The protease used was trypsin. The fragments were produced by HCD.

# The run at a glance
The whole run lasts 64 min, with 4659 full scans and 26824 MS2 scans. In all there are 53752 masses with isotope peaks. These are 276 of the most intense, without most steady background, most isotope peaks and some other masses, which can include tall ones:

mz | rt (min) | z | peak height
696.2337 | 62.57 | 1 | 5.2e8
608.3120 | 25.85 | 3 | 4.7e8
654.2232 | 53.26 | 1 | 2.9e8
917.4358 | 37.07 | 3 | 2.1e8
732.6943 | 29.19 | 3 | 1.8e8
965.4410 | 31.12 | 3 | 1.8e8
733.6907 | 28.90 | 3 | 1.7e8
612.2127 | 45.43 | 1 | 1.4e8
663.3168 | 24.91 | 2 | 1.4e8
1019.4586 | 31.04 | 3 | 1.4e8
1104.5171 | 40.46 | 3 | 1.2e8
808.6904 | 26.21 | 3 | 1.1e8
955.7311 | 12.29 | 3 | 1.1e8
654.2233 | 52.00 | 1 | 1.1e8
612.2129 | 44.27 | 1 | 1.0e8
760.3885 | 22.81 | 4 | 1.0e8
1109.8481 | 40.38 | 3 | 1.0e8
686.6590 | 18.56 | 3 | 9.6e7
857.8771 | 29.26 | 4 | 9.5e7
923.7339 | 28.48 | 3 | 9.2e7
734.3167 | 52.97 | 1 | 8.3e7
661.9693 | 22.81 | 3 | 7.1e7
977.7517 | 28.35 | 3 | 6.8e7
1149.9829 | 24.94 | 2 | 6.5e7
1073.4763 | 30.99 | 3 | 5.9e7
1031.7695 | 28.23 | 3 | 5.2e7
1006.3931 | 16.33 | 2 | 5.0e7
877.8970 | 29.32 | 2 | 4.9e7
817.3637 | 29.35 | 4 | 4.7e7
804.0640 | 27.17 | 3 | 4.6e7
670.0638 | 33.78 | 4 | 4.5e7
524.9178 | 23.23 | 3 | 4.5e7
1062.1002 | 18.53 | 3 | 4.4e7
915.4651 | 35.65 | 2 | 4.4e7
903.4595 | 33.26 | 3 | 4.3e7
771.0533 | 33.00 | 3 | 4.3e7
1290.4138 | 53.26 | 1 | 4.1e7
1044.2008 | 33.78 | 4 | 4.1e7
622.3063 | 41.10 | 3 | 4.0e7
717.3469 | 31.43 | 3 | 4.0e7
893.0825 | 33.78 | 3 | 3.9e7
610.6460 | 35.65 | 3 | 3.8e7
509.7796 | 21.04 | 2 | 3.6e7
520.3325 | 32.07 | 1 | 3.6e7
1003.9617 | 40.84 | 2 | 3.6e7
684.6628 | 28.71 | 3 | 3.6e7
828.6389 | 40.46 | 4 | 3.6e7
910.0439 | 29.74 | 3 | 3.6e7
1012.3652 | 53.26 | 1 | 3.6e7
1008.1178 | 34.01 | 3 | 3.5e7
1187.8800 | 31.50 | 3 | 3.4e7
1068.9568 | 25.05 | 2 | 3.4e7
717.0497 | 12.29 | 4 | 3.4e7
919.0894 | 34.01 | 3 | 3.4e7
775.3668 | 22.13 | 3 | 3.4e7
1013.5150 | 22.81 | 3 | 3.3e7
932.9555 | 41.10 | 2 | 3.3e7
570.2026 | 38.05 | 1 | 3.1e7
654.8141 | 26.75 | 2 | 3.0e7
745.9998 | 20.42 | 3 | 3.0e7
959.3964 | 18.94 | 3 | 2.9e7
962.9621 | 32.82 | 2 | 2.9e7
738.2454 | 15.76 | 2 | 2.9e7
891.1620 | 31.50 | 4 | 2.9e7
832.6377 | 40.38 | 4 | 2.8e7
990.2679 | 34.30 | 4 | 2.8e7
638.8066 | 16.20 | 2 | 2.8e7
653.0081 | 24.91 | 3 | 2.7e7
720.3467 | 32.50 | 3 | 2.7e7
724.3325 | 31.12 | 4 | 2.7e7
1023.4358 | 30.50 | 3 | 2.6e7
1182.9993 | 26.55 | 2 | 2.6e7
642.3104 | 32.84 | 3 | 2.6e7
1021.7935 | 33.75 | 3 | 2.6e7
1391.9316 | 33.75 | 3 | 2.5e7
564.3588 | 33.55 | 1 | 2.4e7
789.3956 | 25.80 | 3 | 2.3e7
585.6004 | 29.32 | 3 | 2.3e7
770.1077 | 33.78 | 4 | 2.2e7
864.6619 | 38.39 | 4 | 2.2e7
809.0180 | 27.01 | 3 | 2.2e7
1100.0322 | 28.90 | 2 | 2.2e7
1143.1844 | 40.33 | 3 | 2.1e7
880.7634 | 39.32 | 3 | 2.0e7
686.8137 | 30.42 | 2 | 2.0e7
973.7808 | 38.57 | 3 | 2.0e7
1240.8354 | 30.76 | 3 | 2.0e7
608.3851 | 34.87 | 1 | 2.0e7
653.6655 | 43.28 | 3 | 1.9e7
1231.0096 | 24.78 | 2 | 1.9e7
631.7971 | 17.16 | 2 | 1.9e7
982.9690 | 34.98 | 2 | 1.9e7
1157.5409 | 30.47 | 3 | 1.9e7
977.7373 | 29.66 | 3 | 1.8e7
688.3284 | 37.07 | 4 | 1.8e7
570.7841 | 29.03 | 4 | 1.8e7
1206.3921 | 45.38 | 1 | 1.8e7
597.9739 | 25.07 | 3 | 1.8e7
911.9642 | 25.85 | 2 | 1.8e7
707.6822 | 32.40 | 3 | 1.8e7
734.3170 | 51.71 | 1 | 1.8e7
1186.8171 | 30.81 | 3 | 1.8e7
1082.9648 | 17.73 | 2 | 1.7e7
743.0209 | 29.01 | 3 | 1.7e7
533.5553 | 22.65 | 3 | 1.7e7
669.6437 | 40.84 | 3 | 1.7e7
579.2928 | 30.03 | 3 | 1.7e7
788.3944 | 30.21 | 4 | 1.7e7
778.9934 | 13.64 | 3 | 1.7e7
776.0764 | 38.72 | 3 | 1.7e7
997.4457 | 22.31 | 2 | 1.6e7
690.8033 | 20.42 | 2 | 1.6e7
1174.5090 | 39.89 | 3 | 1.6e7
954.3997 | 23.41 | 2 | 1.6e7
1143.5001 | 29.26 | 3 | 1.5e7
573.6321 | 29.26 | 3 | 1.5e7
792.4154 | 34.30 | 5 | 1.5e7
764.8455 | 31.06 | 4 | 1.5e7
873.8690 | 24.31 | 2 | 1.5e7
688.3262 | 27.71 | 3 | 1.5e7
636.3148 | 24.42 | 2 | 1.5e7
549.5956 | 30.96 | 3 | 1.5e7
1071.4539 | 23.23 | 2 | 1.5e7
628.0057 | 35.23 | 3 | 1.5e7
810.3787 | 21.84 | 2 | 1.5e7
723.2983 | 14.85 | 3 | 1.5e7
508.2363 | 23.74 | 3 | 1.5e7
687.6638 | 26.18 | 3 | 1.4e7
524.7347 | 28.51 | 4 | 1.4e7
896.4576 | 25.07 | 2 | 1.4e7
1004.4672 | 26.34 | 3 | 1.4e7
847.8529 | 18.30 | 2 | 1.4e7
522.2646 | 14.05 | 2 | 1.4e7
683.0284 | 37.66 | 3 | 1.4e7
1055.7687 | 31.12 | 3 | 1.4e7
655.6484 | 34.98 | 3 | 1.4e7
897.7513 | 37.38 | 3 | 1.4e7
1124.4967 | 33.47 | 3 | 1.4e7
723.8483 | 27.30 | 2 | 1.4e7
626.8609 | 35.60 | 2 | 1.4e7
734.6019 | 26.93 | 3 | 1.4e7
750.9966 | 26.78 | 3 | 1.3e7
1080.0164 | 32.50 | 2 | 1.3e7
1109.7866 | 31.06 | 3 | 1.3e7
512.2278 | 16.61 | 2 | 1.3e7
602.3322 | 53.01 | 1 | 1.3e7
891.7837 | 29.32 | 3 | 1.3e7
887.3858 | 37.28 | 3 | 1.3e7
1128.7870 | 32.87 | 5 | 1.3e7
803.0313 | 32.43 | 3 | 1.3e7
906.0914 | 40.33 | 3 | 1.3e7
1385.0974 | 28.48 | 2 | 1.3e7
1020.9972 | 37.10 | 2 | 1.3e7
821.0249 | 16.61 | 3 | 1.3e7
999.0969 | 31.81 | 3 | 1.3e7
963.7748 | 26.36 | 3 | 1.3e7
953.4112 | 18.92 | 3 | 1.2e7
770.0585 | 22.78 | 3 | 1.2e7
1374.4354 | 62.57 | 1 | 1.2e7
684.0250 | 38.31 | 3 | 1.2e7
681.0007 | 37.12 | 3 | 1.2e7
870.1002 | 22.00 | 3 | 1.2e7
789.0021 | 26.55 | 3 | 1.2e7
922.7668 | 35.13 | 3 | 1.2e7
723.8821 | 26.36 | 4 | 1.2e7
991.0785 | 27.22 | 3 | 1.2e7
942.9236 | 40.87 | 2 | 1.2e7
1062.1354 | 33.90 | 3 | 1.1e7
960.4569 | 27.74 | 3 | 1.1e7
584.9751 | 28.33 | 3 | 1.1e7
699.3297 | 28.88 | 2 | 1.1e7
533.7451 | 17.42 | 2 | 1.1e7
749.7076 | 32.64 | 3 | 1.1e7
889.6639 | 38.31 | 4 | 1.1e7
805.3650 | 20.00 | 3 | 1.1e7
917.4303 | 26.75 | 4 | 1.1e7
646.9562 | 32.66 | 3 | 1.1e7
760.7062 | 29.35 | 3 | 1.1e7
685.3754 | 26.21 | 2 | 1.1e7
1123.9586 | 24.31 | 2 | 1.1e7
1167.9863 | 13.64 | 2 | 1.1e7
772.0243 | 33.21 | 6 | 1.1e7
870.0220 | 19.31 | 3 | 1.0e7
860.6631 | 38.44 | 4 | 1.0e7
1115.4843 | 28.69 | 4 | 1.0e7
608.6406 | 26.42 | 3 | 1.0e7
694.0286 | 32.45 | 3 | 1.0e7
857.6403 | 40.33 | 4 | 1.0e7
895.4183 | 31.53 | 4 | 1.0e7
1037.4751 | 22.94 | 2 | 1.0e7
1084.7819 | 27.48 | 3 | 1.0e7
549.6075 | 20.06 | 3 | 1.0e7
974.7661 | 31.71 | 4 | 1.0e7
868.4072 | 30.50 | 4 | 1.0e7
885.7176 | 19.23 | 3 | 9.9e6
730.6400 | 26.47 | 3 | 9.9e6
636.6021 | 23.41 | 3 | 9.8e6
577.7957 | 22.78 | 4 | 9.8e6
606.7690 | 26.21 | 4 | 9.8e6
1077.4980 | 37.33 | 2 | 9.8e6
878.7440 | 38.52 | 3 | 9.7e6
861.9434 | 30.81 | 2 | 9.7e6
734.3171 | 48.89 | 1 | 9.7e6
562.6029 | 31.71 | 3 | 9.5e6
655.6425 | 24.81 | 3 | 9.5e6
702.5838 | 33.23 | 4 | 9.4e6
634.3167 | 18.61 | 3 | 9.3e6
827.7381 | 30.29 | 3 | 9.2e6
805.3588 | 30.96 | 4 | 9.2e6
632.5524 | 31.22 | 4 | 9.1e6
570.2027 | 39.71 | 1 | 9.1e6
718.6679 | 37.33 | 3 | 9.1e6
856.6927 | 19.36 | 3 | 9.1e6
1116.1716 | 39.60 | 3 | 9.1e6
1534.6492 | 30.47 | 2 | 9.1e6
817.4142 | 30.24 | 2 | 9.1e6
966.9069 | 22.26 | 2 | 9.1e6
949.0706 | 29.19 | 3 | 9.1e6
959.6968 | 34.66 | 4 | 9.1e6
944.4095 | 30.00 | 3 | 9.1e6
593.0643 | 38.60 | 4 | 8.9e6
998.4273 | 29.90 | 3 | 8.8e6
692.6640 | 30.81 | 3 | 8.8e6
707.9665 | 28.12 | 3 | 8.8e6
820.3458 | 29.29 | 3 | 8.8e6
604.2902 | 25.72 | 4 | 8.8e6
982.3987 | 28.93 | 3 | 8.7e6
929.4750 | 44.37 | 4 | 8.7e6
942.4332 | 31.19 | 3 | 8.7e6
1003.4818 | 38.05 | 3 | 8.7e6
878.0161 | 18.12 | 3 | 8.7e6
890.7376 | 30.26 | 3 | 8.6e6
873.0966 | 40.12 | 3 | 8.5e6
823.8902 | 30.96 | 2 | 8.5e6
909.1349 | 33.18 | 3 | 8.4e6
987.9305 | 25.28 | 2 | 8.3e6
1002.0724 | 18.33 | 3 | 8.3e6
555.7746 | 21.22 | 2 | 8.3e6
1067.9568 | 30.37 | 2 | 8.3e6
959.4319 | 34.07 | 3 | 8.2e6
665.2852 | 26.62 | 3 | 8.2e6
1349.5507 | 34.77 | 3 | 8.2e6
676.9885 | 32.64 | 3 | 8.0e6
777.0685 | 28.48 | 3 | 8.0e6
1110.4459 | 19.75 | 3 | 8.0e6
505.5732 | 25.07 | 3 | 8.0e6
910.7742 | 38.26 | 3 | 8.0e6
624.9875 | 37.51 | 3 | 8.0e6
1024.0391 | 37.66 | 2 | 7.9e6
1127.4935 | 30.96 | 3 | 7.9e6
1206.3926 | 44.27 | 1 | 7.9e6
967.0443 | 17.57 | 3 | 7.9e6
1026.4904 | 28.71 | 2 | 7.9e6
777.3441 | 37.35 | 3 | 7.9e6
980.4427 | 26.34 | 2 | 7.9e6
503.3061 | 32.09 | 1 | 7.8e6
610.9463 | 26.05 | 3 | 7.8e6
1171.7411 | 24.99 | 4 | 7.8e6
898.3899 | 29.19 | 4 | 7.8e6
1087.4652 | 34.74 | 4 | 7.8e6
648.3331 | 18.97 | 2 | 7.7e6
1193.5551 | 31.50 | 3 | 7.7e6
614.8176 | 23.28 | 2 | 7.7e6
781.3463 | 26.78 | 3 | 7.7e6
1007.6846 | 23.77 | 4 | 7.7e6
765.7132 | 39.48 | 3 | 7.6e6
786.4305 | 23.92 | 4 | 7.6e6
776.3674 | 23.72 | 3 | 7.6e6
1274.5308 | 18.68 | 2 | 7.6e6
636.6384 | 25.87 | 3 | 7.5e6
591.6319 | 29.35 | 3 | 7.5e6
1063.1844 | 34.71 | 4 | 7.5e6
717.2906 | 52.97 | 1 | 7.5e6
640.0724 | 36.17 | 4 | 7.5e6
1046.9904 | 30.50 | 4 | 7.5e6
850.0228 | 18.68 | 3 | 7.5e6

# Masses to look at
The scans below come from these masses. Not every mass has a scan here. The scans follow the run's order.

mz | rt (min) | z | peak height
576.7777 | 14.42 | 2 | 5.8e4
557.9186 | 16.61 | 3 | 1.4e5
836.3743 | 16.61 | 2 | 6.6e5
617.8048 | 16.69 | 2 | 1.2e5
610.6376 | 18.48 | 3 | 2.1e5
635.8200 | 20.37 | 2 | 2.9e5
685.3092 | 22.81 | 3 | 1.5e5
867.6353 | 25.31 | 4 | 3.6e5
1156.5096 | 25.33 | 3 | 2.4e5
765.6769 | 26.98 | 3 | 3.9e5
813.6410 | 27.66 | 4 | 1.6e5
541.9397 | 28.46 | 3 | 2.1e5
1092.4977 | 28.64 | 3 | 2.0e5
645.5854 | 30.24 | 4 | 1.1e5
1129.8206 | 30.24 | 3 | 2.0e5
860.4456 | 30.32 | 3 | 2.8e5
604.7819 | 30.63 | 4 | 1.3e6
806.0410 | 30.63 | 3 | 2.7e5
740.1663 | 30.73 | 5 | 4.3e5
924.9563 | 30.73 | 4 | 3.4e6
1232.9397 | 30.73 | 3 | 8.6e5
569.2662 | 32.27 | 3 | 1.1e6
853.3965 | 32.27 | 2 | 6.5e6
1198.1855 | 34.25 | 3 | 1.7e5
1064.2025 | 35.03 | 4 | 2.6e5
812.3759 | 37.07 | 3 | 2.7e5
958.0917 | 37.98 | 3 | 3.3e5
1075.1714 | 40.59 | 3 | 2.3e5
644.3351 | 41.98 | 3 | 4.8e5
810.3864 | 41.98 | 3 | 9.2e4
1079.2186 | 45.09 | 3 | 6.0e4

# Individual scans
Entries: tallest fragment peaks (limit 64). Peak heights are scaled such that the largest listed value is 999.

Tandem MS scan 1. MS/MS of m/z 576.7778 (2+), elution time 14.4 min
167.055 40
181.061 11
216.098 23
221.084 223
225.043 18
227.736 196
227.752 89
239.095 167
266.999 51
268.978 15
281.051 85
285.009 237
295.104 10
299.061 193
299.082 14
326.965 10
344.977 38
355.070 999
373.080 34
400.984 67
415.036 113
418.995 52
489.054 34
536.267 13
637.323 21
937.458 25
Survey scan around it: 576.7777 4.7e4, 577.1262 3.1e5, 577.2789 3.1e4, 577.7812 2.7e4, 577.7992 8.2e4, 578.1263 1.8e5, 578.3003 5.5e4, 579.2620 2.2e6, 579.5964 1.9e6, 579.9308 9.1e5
Best match: SQNSSISGTSGK
Assignment confidence: 60%
Could also be: n/a
Identified fragments:
536.267	y6
937.458	y10
216.098	b2

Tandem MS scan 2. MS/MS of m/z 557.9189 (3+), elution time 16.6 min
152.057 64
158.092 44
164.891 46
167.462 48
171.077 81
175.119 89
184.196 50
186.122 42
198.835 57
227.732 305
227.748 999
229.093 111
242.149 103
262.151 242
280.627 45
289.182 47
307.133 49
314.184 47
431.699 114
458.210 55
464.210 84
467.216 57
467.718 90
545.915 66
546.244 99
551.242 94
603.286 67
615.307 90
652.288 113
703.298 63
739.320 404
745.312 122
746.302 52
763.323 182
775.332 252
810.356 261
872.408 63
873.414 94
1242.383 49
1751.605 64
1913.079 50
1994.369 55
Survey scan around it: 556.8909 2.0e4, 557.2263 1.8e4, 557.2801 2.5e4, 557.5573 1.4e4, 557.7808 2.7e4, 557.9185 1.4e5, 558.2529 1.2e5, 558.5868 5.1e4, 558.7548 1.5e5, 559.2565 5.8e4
Best match: QSSGSTTNVASTSSDSR
Assignment confidence: 99%
Could also be: n/a
Identified fragments:
175.119	y1
262.151	y2
464.210	y4
551.242	y5
652.288	y6
739.320	y7
810.356	y8
763.323	b8
158.092	y1-NH3
745.312	b8-H2O
746.302	b8-NH3

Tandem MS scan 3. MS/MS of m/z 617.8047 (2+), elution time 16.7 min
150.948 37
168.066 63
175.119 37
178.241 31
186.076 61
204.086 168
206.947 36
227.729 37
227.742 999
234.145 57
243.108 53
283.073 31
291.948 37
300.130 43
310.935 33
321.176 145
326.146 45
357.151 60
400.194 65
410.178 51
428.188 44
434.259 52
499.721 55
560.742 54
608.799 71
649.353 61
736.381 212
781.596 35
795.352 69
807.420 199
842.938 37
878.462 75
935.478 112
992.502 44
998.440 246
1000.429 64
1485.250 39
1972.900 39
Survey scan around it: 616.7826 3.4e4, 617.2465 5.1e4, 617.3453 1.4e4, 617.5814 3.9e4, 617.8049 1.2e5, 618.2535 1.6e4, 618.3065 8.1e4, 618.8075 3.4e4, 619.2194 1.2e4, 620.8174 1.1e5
Best match: AGGGGGAASSQLSSK
Assignment confidence: 99%
Could also be: n/a
Identified fragments:
234.145	y2
321.176	y3
434.259	y4
649.353	y6
736.381	y7
807.420	y8
878.462	y9
935.478	y10
992.502	y11
243.108	b4
300.130	b5
357.151	b6
428.188	b7
410.178	b7-H2O
400.194	a7
608.799	prec-H2O^2+

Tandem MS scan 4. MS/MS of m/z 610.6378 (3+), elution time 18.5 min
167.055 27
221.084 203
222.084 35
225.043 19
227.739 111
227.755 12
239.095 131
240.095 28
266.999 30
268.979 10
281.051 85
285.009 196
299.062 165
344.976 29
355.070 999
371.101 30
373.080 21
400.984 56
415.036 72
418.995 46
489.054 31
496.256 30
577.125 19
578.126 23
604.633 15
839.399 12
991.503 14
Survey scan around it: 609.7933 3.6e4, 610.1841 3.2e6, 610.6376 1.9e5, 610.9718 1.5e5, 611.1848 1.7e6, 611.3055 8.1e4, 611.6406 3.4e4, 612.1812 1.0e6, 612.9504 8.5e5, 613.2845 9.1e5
Best match: HQSVAATGSPSSTQSAVSK
Assignment confidence: 55%
Could also be: n/a
Identified fragments:
991.503	y10
496.256	y10^2+
839.399	b9
604.633	prec-H2O^3+

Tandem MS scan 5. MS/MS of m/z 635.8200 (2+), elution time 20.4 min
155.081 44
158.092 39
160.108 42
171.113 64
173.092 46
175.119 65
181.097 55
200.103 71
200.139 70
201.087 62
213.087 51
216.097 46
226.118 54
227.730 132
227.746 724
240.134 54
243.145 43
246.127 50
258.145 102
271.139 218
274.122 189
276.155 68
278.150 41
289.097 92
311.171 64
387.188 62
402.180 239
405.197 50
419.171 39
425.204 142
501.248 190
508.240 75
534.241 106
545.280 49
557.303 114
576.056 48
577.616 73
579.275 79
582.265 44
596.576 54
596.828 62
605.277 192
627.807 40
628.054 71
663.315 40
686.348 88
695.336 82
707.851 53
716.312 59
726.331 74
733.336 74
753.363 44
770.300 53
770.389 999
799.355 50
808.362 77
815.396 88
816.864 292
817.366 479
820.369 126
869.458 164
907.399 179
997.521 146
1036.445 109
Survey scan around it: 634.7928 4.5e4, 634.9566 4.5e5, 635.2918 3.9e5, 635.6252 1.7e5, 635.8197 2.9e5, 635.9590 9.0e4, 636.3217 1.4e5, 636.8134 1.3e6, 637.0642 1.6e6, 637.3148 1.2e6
Best match: LC(+57.02)QVPQNAANR
Assignment confidence: 99%
Could also be: n/a
Identified fragments:
175.119	y1
545.280	y5
770.389	y7
869.458	y8
997.521	y9
579.275	y10^2+
274.122	b2
402.180	b3
501.248	b4
158.092	y1-NH3
753.363	y7-NH3
246.127	a2

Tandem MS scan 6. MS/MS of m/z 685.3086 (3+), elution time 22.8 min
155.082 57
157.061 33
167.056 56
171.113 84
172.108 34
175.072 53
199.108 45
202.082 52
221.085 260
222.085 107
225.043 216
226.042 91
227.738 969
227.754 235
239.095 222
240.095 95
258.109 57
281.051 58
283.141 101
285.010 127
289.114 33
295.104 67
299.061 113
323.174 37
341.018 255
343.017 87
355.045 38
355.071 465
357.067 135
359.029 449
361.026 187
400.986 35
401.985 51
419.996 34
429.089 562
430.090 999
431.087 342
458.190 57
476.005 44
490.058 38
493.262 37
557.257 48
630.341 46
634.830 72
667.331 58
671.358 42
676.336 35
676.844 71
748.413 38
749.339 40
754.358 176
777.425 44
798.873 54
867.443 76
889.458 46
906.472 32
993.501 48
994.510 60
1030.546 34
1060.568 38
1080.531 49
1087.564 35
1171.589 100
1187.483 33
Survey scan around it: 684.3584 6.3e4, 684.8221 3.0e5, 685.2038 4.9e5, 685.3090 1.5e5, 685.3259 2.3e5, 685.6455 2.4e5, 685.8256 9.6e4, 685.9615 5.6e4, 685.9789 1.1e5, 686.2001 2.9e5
Best match: GAEAEVGDNSEQLSSSSASTK
Assignment confidence: 90%
Could also be: n/a
Identified fragments:
493.262	y5
667.331	y7
754.358	y8
867.443	y9
749.339	y15^2+
798.873	y16^2+
258.109	b3
458.190	b5
557.257	b6
1187.483	b12
240.095	b3-H2O
Probable co-eluting peptide: SSNSSENQQFLK (2+, m/z 684.82): b2 175.072, b3 289.114, y6 777.425, y7 906.472, y8 993.501, y9 1080.531

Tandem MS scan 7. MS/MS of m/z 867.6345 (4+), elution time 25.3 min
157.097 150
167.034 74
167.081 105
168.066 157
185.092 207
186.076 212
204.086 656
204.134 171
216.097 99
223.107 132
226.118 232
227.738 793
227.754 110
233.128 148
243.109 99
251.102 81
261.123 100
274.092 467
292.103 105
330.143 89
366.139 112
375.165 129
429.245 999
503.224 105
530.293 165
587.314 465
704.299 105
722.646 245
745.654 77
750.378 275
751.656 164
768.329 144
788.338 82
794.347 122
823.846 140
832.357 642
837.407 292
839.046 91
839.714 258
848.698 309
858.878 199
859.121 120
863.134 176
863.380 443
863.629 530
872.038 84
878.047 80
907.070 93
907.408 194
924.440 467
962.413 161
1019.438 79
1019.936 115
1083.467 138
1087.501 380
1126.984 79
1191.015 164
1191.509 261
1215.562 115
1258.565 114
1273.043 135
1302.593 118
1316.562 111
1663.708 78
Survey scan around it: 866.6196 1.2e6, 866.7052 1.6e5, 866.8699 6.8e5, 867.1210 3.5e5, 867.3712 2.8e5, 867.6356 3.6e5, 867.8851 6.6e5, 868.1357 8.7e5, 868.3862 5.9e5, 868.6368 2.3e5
Best match: PSYSSGYQSHQGQQQPYNQSQYSSYGTPQGK
Assignment confidence: 99%
Could also be: n/a
Identified fragments:
204.134	y2
429.245	y4
530.293	y5
587.314	y6
750.378	y7
837.407	y8
924.440	y9
1087.501	y10
1215.562	y11
1302.593	y12
185.092	b2
704.299	b13^2+
768.329	b14^2+
1663.708	b15
832.357	b15^2+
962.413	b17^2+
1019.438	b18^2+
1083.467	b19^2+
1126.984	b20^2+
1191.015	b21^2+
907.408	y9-NH3
167.081	b2-H2O
330.143	b3-H2O
823.846	b15-NH3^2+
157.097	a2
863.134	prec-H2O^4+
863.380	prec-NH3^4+
216.097	internal-QS
223.107	internal-SY-CO
226.118	internal-QP
233.128	internal-PY-CO
243.109	internal-NQ
251.102	internal-SY
261.123	internal-PY
375.165	internal-PYN
503.224	internal-QPYN
863.629	prec-NH3^4+ M+1
1019.936	b18^2+ M+1
1191.509	b21^2+ M+1

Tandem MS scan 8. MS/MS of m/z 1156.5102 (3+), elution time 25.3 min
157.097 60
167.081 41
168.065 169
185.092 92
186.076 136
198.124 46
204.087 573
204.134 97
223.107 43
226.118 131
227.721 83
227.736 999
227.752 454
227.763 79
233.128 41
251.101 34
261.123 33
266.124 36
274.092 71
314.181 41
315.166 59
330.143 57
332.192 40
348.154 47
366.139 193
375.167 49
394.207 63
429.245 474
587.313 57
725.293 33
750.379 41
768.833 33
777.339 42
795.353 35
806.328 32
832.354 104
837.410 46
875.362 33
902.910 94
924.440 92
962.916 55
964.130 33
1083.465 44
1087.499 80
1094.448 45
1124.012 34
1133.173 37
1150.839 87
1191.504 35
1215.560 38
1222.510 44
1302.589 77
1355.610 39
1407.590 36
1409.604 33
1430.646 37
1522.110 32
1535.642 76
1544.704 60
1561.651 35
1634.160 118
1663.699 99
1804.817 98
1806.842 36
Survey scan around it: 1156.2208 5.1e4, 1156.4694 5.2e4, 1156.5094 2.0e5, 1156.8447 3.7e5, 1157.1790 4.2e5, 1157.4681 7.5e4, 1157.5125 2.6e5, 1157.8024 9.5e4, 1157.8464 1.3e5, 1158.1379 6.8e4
The same neutral mass as scan 7, in a different charge state and at about the same time. Recurring here: that scan's y4, y6, y7, y8, y9, y10, y11 and y12.
Best match: PSYSSGYQSHQGQQQPYNQSQYSSYGTPQGK
Assignment confidence: 99%
Could also be: n/a
Identified fragments:
204.134	y2
332.192	y3
429.245	y4
587.313	y6
750.379	y7
837.410	y8
924.440	y9
1087.499	y10
1215.560	y11
1302.589	y12
1430.646	y13
1544.704	y14
1804.817	y16
902.910	y16^2+
185.092	b2
348.154	b3
1094.448	b10
1222.510	b11
1407.590	b13
1535.642	b14
1663.699	b15
832.354	b15^2+
1083.465	b19^2+
314.181	y3-H2O
315.166	y3-NH3
167.081	b2-H2O
330.143	b3-H2O
157.097	a2
1150.839	prec-NH3^3+
375.167	internal-PYN

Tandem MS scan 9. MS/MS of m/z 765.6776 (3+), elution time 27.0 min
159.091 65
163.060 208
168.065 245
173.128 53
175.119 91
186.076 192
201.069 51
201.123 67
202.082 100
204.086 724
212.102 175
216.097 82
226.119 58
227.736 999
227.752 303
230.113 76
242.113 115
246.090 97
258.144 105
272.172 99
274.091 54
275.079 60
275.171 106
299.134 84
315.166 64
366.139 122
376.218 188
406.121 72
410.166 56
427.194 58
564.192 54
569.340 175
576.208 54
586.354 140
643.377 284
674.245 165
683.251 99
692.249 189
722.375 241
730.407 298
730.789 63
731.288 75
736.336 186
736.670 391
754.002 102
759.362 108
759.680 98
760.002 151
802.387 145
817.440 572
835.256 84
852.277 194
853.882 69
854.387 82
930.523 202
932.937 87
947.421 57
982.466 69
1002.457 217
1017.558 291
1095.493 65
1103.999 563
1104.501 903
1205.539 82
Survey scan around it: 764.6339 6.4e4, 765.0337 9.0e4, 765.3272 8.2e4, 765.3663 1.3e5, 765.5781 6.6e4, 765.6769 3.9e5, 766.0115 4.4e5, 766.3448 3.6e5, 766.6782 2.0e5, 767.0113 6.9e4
Best match: MNC(+57.02)GTQC(+57.02)PNSQSLSSGPLTQK
Assignment confidence: 99%
Could also be: n/a
Identified fragments:
275.171	y2
376.218	y3
586.354	y5
643.377	y6
730.407	y7
817.440	y8
930.523	y9
1017.558	y10
722.375	y14^2+
802.387	y15^2+
246.090	b2
406.121	b3
564.192	b5
692.249	b6
852.277	b7
258.144	y2-NH3
835.256	b7-NH3
760.002	prec-NH3^3+
242.113	internal-SGP
299.134	internal-PNS
427.194	internal-PNSQ

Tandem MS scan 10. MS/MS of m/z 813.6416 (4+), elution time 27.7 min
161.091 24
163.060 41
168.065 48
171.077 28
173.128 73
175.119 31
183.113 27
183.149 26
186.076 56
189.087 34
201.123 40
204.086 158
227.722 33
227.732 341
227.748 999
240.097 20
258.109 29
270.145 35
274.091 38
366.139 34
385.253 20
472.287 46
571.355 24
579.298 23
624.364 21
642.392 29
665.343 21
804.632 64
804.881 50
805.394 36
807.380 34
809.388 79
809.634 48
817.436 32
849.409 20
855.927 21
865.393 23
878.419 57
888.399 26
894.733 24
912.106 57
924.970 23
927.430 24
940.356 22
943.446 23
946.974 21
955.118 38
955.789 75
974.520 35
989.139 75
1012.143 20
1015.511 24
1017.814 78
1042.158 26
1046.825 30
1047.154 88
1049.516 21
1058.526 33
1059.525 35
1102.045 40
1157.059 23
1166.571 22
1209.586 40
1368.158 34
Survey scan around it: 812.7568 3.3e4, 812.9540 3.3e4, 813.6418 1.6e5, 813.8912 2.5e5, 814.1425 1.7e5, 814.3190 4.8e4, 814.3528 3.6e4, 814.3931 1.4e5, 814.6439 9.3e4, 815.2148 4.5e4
Best match: LSSTETSQSQSSHEEFRQEVTGSSAVSPIR
Assignment confidence: 99%
Could also be: n/a
Identified fragments:
175.119	y1
385.253	y3
472.287	y4
571.355	y5
642.392	y6
974.520	y10
817.436	y15^2+
1058.526	y19^2+
1102.045	y20^2+
1209.586	y22^2+
849.409	y23^3+
878.419	y24^3+
912.106	y25^3+
955.118	y26^3+
1017.814	y28^3+
1046.825	y29^3+
201.123	b2
927.430	b26^3+
1049.516	y19-H2O^2+
1157.059	y21-H2O^2+
183.113	b2-H2O
270.145	b3-H2O
173.128	a2
809.388	prec-NH3^4+
809.634	prec-NH3^4+ M+1
1047.154	y29^3+ M+1

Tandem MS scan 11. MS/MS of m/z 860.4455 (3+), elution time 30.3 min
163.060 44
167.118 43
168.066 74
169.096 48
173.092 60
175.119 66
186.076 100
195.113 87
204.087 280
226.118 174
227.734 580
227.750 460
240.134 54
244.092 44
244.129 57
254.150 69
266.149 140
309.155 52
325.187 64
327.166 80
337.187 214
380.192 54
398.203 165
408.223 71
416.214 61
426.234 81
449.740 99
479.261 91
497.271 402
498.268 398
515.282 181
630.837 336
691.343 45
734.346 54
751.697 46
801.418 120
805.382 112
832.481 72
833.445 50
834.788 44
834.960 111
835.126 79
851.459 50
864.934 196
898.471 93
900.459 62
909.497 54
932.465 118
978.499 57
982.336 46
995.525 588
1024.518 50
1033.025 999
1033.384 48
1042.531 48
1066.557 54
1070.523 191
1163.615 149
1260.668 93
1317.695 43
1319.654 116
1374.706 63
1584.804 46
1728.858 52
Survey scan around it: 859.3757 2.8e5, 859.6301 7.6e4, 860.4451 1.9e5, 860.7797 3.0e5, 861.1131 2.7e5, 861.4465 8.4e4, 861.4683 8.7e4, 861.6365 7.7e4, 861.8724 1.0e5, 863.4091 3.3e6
Best match: ATAATVPPAAPAGEGGPPAPPPNLTSNR
Assignment confidence: 99%
Could also be: n/a
Identified fragments:
175.119	y1
801.418	y7
898.471	y8
449.740	y8^2+
995.525	y9
498.268	y9^2+
1066.557	y10
1163.615	y11
1260.668	y12
630.837	y12^2+
1317.695	y13
1374.706	y14
1728.858	y18
864.934	y18^2+
900.459	y19^2+
1033.025	y22^2+
173.092	b2
244.129	b3
416.214	b5
515.282	b6
851.459	b10
1319.654	b16
1584.804	b19
978.499	y9-NH3
1024.518	y22-NH3^2+
226.118	b3-H2O
398.203	b5-H2O
497.271	b6-H2O
833.445	b10-H2O
167.118	internal-PP-CO
169.096	internal-PA
195.113	internal-PP
240.134	internal-PAA
244.092	internal-GEG
266.149	internal-PPA
309.155	internal-PPN
325.187	internal-PNL
337.187	internal-PPAA
408.223	internal-PAAPA
426.234	internal-PNLT

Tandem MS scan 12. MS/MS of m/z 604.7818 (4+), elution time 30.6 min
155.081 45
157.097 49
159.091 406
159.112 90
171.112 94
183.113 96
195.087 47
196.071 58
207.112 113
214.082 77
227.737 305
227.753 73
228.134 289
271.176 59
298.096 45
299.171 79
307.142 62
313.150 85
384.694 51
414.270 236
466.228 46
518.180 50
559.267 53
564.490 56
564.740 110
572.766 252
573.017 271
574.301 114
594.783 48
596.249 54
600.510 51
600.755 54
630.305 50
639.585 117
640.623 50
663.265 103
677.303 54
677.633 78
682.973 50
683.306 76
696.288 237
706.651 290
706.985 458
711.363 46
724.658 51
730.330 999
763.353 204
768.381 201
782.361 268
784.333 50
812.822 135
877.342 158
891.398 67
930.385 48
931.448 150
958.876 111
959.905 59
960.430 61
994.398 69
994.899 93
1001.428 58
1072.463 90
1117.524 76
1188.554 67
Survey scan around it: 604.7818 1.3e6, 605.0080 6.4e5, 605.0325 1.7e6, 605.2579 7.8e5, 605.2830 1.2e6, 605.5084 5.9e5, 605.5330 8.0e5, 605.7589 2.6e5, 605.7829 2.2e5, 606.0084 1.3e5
Best match: AGVAAQHSQC(+57.02)FAAWYGHC(+57.02)PGLK
Assignment confidence: 99%
Could also be: n/a
Identified fragments:
159.112	y3^2+
414.270	y4
574.301	y5
711.363	y6
768.381	y7
384.694	y7^2+
931.448	y8
466.228	y8^2+
1117.524	y9
559.267	y9^2+
1188.554	y10
594.783	y10^2+
630.305	y11^2+
891.398	y15^2+
682.973	y17^3+
706.651	y18^3+
730.330	y19^3+
763.353	y20^3+
572.766	y20^4+
782.361	y21^3+
228.134	b3
299.171	b4
271.176	a4
155.081	internal-PG
157.097	internal-GV
171.112	internal-VA
195.087	internal-GH
298.096	internal-HC(+57.02)
518.180	internal-YGHC(+57.02)
159.091	imm W
573.017	y20^4+ M+1
683.306	y17^3+ M+1
706.985	y18^3+ M+1

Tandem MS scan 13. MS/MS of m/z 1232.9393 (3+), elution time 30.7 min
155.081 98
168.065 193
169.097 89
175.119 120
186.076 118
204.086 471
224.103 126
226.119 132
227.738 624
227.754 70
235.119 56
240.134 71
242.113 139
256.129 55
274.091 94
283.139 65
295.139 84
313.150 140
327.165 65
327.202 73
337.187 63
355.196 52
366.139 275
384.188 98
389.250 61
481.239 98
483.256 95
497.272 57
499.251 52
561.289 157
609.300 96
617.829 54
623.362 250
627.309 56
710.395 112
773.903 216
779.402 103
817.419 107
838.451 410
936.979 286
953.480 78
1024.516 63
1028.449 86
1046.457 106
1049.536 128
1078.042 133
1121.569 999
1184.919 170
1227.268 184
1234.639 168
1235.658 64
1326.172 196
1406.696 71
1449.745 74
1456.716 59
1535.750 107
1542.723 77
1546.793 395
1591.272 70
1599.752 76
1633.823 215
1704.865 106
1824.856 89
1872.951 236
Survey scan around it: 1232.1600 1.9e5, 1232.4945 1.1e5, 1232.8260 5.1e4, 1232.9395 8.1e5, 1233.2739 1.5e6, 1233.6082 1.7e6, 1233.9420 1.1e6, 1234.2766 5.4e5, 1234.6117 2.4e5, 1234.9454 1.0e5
Best match: GSPGSIQGTTC(+57.02)PGTQLGPQPAASPSQLPADQSPHTLR
Assignment confidence: 99%
Could also be: n/a
Identified fragments:
175.119	y1
389.250	y3
623.362	y5
710.395	y6
838.451	y7
953.480	y8
1024.516	y9
1121.569	y10
561.289	y10^2+
617.829	y11^2+
1449.745	y13
1546.793	y14
773.903	y14^2+
1633.823	y15
817.419	y15^2+
1704.865	y16
1872.951	y18
936.979	y18^2+
1049.536	y20^2+
1078.042	y21^2+
1326.172	y26^2+
1456.716	y28^2+
1535.750	y30^2+
1184.919	y35^3+
242.113	b3
499.251	b6
627.309	b7
1046.457	b11
1542.723	b16
1599.752	b17
1824.856	b19
1591.272	y31-NH3^2+
224.103	b3-H2O
481.239	b6-H2O
609.300	b7-H2O
1028.449	b11-H2O
1227.268	prec-NH3^3+
155.081	internal-PG
169.097	internal-PA
226.119	internal-PQ
235.119	internal-PH
240.134	internal-PAA
256.129	internal-PGT
283.139	internal-GPQ
295.139	internal-PSQ-H2O
313.150	internal-PSQ
327.165	internal-PAAS
355.196	internal-PGSI
384.188	internal-PGTQ
483.256	internal-PGSIQ
497.272	internal-PGTQL

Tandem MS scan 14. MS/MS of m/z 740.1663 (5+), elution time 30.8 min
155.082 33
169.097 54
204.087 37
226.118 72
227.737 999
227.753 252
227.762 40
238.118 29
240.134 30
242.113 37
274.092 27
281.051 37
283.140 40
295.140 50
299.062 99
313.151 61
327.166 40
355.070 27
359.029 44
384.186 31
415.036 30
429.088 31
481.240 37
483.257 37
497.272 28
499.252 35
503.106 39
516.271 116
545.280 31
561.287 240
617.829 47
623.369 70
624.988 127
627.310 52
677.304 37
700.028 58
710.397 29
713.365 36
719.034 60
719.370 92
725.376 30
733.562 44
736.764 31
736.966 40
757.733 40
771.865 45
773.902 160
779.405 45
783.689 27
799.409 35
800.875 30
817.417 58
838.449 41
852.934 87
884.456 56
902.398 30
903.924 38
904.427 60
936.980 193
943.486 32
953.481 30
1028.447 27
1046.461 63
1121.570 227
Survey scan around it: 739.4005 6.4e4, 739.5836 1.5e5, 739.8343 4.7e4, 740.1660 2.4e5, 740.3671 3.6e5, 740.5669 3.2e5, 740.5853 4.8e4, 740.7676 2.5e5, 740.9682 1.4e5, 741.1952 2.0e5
Same neutral mass as scan 13, at another charge and at about the same time. Shared peaks include scan 13's y7, y8, y10, y10^2+, y11^2+, y14^2+, y15^2+ and y18^2+.
Best match: GSPGSIQGTTC(+57.02)PGTQLGPQPAASPSQLPADQSPHTLR
Assignment confidence: 99%
Could also be: n/a
Identified fragments:
623.369	y5
710.397	y6
838.449	y7
953.481	y8
1121.570	y10
561.287	y10^2+
617.829	y11^2+
725.376	y13^2+
773.902	y14^2+
516.271	y14^3+
817.417	y15^2+
545.280	y15^3+
852.934	y16^2+
936.980	y18^2+
624.988	y18^3+
700.028	y20^3+
719.034	y21^3+
799.409	y23^3+
884.456	y26^3+
242.113	b3
499.252	b6
627.310	b7
1046.461	b11
481.240	b6-H2O
1028.447	b11-H2O
736.764	prec-NH3^5+
155.082	internal-PG
169.097	internal-PA
226.118	internal-PQ
240.134	internal-PAA
283.140	internal-GPQ
295.140	internal-PSQ-H2O
313.151	internal-PSQ
327.166	internal-PAAS
384.186	internal-PGTQ
483.257	internal-PGSIQ
497.272	internal-PGTQL
719.370	y21^3+ M+1
736.966	prec-NH3^5+ M+1

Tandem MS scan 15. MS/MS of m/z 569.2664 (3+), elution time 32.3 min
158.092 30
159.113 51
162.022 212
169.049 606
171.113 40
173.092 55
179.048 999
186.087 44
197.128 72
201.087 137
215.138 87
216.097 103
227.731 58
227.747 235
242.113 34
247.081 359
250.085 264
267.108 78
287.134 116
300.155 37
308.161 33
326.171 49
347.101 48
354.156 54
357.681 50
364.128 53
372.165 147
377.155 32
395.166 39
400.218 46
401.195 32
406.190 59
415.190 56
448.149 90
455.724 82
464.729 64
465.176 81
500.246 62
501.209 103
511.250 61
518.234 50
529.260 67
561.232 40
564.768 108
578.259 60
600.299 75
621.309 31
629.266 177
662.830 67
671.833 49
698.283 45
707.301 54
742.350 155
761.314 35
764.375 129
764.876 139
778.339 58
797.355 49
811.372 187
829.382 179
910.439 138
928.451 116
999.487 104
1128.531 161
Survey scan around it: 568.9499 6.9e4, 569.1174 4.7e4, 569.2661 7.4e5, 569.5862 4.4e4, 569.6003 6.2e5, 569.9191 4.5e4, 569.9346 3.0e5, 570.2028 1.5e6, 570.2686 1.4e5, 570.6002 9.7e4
Best match: AYHEQLSVAEITNAC(+57.02)
Assignment confidence: 99%
Could also be: n/a
Identified fragments:
179.048	y1
250.085	y2
364.128	y3
465.176	y4
578.259	y5
707.301	y6
778.339	y7
372.165	b3
501.209	b4
629.266	b5
742.350	b6
829.382	b7
415.190	b7^2+
928.451	b8
464.729	b8^2+
999.487	b9
500.246	b9^2+
1128.531	b10
564.768	b10^2+
621.309	b11^2+
671.833	b12^2+
764.375	b14^2+
347.101	y3-NH3
448.149	y4-NH3
561.232	y5-NH3
761.314	y7-NH3
354.156	b3-H2O
811.372	b7-H2O
406.190	b7-H2O^2+
910.439	b8-H2O
455.724	b8-H2O^2+
662.830	b12-H2O^2+
158.092	internal-NA-CO
171.113	internal-VA
173.092	internal-AE-CO
186.087	internal-NA
197.128	internal-IT-H2O
201.087	internal-AE
215.138	internal-IT
216.097	internal-TN
267.108	internal-HE
287.134	internal-TNA
300.155	internal-VAE
377.155	internal-HEQ-H2O
395.166	internal-HEQ
400.218	internal-ITNA
764.876	b14^2+ M+1

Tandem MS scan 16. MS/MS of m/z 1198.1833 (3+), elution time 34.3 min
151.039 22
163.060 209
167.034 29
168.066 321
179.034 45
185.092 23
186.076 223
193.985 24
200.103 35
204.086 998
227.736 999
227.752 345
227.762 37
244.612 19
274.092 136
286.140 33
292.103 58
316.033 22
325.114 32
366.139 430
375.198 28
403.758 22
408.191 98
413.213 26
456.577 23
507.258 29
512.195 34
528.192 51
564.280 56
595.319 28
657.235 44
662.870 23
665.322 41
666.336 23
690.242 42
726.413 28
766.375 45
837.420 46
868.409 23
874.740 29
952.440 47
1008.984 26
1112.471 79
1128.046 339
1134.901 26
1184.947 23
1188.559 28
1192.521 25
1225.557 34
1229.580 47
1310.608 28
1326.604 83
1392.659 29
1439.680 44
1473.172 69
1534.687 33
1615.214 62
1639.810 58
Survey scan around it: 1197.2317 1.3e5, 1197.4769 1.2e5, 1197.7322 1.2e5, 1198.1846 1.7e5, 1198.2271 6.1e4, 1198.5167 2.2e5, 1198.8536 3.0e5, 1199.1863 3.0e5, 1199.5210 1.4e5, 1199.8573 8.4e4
Best match: AQNVSILTLC(+57.02)DATTGVC(+57.02)TK plus an N-glycan near 1541 Da; its composition is open
Assignment confidence: 90%
Could also be: n/a
Identified fragments:
408.191	y3
507.258	y4
564.280	y5
665.322	y6
766.375	y7
837.420	y8
952.440	y9
1112.471	y10
1225.557	y11
1326.604	y12
1439.680	y13
1639.810	y15
200.103	b2
413.213	b4
726.413	b7
595.319	b6-H2O
168.066	ox HexNAc-2H2O
186.076	ox HexNAc-H2O
204.086	ox HexNAc
366.139	ox HexHexNAc
528.192	ox Hex2HexNAc
1128.046	Y1^2+
1229.580	Y2^2+
1310.608	Y3^2+

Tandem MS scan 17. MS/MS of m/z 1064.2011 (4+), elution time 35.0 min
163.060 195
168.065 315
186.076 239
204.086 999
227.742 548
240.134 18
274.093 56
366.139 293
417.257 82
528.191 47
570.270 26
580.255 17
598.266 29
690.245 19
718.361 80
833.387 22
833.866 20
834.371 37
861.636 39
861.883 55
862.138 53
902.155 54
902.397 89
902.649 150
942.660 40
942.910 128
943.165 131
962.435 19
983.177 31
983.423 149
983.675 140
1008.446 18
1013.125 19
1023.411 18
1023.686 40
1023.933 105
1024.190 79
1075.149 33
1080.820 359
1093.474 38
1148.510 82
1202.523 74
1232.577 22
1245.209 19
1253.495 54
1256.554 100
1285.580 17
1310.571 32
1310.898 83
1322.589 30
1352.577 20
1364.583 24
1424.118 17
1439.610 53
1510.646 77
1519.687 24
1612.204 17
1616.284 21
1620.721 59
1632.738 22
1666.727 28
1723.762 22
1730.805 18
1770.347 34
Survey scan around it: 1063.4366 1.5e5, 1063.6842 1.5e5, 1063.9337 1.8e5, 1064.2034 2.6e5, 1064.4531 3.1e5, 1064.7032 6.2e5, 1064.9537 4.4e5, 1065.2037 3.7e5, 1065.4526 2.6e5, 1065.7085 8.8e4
Best match: no confident match

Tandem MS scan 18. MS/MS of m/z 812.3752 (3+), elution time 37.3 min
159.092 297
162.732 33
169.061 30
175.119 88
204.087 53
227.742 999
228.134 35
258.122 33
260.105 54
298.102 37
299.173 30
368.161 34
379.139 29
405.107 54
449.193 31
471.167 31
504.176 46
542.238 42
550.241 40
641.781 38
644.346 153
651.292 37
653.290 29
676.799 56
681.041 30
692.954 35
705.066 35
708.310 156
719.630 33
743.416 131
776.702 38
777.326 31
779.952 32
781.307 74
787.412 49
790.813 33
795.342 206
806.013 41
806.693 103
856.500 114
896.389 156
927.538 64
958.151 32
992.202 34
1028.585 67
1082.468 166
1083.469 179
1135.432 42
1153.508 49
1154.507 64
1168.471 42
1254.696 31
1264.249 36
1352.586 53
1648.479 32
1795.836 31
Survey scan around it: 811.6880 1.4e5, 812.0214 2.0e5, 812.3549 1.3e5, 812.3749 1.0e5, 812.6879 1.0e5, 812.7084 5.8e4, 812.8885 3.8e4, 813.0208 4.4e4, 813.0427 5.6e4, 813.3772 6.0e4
Best match: EGESSGSQEDQLC(+57.02)TALVNQLNR
Assignment confidence: 90%
Could also be: n/a
Identified fragments:
175.119	y1
644.346	y5
743.416	y6
856.500	y7
927.538	y8
1028.585	y9
169.061	b2-H2O
298.102	b3-H2O
806.693	prec-NH3^3+

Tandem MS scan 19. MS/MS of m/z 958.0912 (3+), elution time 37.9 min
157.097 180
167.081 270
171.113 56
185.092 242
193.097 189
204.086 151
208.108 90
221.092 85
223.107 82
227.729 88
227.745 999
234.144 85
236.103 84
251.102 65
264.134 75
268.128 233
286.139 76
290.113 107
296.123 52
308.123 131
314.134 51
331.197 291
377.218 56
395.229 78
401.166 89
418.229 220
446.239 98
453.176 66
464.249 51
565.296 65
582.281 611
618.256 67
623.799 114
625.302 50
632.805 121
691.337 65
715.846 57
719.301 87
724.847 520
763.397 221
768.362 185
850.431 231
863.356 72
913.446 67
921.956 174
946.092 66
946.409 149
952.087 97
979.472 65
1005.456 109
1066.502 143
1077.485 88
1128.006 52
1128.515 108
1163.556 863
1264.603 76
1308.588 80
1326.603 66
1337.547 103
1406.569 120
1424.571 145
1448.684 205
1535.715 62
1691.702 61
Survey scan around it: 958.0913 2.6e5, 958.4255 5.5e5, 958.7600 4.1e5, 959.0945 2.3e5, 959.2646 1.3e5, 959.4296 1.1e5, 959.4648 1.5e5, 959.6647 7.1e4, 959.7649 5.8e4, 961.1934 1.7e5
Best match: GYSYFTGSS(+79.97)PPLSPSTPSESPTFSPSK
Assignment confidence: 98%
Could also be: n/a
Identified fragments:
234.144	y2
331.197	y3
418.229	y4
565.296	y5
763.397	y7
850.431	y8
979.472	y9
1066.502	y10
1163.556	y11
582.281	y11^2+
1264.603	y12
632.805	y12^2+
1448.684	y14
724.847	y14^2+
1535.715	y15
768.362	y15^2+
921.956	y18^2+
1005.456	y19^2+
1077.485	y21^2+
1128.006	y22^2+
221.092	b2
308.123	b3
618.256	b5
719.301	b6
863.356	b8
1337.547	b12
1424.571	b13
157.097	y3-H2O^2+
623.799	y12-H2O^2+
715.846	y14-H2O^2+
913.446	y18-NH3^2+
290.113	b3-H2O
453.176	b4-H2O
1406.569	b13-H2O
1691.702	b16-H2O
193.097	a2
952.087	prec-H2O^3+
167.081	internal-SP-H2O
185.092	internal-SP
223.107	internal-YS-CO
251.102	internal-YS
268.128	internal-PST-H2O
286.139	internal-PST
296.123	internal-PSE-H2O
314.134	internal-PSE
395.229	internal-PPLS
401.166	internal-PSES
1128.515	y22^2+ M+1

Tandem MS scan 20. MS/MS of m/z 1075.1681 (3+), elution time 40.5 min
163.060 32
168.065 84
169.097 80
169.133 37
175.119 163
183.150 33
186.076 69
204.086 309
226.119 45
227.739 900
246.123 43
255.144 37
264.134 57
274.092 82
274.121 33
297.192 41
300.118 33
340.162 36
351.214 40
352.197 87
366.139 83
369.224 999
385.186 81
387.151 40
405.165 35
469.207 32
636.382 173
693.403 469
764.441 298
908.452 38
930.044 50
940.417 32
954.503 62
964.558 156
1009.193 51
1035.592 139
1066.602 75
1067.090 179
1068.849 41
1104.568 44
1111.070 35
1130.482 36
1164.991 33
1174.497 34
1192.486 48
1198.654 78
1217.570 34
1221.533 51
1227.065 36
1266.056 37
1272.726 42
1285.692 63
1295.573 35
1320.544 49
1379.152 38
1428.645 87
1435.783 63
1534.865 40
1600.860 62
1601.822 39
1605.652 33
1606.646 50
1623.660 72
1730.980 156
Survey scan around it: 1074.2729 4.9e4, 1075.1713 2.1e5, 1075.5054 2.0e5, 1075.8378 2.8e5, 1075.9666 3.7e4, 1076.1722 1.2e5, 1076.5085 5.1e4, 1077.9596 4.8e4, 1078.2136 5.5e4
Best match: ETSSPAS(+79.97)PQNLQSDTPAFSYASLAGPAVPPR
Assignment confidence: 70%
Could also be: ETSS(+79.97)PASPQNLQSDTPAFSYASLAGPAVPPR, 10%
Identified fragments, taking the likeliest candidate:
175.119	y1
369.224	y3
636.382	y6
693.403	y7
764.441	y8
964.558	y10
1035.592	y11
1198.654	y12
1285.692	y13
1600.860	y16
405.165	b4
1192.486	b11
1320.544	b12
1623.660	b15
255.144	y2-NH3
351.214	y3-H2O
352.197	y3-NH3
300.118	b3-H2O
387.151	b4-H2O
1605.652	b15-H2O
169.097	internal-PA
226.119	internal-PQ
340.162	internal-PQN
469.207	internal-AFSY
1606.646	b15-H2O M+1

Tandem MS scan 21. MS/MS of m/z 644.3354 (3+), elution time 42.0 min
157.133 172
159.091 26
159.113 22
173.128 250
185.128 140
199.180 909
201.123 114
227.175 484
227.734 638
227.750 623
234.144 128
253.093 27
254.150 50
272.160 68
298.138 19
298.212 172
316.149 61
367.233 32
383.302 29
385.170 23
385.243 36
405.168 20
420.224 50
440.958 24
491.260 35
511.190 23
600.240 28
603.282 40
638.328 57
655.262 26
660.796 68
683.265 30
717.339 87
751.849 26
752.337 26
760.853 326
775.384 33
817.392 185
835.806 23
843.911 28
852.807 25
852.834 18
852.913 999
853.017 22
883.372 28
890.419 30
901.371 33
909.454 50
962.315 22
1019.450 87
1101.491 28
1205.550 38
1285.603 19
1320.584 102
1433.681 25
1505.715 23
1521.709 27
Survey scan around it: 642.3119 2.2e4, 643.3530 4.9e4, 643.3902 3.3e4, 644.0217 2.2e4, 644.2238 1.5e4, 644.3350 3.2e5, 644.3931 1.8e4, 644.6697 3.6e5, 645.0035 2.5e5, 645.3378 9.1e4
Best match: LIALSIDSVEDHFAWSK
Assignment confidence: 99%
Could also be: n/a
Identified fragments:
234.144	y2
420.224	y3
491.260	y4
638.328	y5
775.384	y6
890.419	y7
1019.450	y8
1205.550	y10
603.282	y10^2+
1320.584	y11
660.796	y11^2+
717.339	y12^2+
760.853	y13^2+
817.392	y14^2+
852.913	y15^2+
909.454	y16^2+
227.175	b2
298.212	b3
1101.491	y9-NH3
751.849	y13-H2O^2+
752.337	y13-NH3^2+
843.911	y15-H2O^2+
199.180	a2
157.133	internal-IA-CO
173.128	internal-LS-CO
185.128	internal-IA
201.123	internal-LS
253.093	internal-DH
254.150	internal-ALS-H2O
272.160	internal-ALS
298.138	internal-SID-H2O
316.149	internal-SID
385.243	internal-IALS
159.091	imm W

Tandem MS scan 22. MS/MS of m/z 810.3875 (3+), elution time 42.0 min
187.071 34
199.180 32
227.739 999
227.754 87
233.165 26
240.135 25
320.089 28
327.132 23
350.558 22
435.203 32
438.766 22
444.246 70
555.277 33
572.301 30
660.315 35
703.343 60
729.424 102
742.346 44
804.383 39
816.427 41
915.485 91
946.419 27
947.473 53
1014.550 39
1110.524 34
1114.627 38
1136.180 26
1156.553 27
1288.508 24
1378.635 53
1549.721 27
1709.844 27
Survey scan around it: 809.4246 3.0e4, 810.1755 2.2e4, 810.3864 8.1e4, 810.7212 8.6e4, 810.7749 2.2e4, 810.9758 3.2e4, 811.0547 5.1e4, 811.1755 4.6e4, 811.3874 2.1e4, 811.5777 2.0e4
Best match: QYVGAAHGMAGIYYMLMQPEAK
Assignment confidence: 90%
Could also be: n/a
Identified fragments:
444.246	y4
572.301	y5
703.343	y6
816.427	y7
947.473	y8
1110.524	y9
1156.553	b12
660.315	b13^2+
555.277	y5-NH3
804.383	prec-H2O^3+

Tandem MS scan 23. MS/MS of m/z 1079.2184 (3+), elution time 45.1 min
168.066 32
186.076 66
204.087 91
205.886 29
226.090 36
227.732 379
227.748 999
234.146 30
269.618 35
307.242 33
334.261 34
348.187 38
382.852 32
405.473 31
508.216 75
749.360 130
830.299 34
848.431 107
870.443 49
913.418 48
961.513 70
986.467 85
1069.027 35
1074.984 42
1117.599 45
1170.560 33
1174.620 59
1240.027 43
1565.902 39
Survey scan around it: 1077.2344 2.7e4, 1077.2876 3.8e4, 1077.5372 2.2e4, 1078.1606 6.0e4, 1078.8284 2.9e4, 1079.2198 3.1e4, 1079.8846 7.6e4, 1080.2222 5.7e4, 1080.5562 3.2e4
Best match: TLHSQGFSQPSLTTLSAFSAGGVLVGALC(+57.02)NSK
Assignment confidence: 90%
Could also be: n/a
Identified fragments:
234.146	y2
348.187	y3
508.216	y4
749.360	y7
848.431	y8
961.513	y9
1117.599	y11
1174.620	y12
986.467	b9
1170.560	b11

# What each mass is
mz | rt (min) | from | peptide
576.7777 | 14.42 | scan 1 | SQNSSISGTSGK (uncertain)
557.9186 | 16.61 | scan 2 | QSSGSTTNVASTSSDSR
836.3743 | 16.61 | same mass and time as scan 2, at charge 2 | QSSGSTTNVASTSSDSR
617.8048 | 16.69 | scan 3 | AGGGGGAASSQLSSK
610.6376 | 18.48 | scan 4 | HQSVAATGSPSSTQSAVSK (uncertain)
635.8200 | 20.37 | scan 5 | LC(+57.02)QVPQNAANR
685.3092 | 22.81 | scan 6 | GAEAEVGDNSEQLSSSSASTK
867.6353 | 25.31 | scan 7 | PSYSSGYQSHQGQQQPYNQSQYSSYGTPQGK
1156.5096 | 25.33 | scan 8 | PSYSSGYQSHQGQQQPYNQSQYSSYGTPQGK
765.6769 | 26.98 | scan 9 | MNC(+57.02)GTQC(+57.02)PNSQSLSSGPLTQK
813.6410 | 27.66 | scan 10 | LSSTETSQSQSSHEEFRQEVTGSSAVSPIR
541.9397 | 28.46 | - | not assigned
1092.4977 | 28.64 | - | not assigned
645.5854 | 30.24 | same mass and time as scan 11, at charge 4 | ATAATVPPAAPAGEGGPPAPPPNLTSNR
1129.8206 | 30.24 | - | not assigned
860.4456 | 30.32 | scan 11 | ATAATVPPAAPAGEGGPPAPPPNLTSNR
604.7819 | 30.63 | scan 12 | AGVAAQHSQC(+57.02)FAAWYGHC(+57.02)PGLK
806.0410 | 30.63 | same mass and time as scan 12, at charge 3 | AGVAAQHSQC(+57.02)FAAWYGHC(+57.02)PGLK
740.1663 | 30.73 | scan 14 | GSPGSIQGTTC(+57.02)PGTQLGPQPAASPSQLPADQSPHTLR
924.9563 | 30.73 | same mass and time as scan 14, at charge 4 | GSPGSIQGTTC(+57.02)PGTQLGPQPAASPSQLPADQSPHTLR
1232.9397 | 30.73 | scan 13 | GSPGSIQGTTC(+57.02)PGTQLGPQPAASPSQLPADQSPHTLR
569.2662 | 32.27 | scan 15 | AYHEQLSVAEITNAC(+57.02)
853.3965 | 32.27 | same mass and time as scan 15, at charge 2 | AYHEQLSVAEITNAC(+57.02)
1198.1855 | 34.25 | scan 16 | AQNVSILTLC(+57.02)DATTGVC(+57.02)TK, glycosylated (about 1541 Da of glycan, composition uncertain)
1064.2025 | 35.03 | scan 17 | not assigned
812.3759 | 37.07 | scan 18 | EGESSGSQEDQLC(+57.02)TALVNQLNR
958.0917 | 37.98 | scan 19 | GYSYFTGSS(+79.97)PPLSPSTPSESPTFSPSK
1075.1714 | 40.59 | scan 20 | ETSSPAS(+79.97)PQNLQSDTPAFSYASLAGPAVPPR (uncertain)
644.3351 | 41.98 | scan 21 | LIALSIDSVEDHFAWSK
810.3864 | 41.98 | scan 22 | QYVGAAHGMAGIYYMLMQPEAK
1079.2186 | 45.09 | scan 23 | TLHSQGFSQPSLTTLSAFSAGGVLVGALC(+57.02)NSK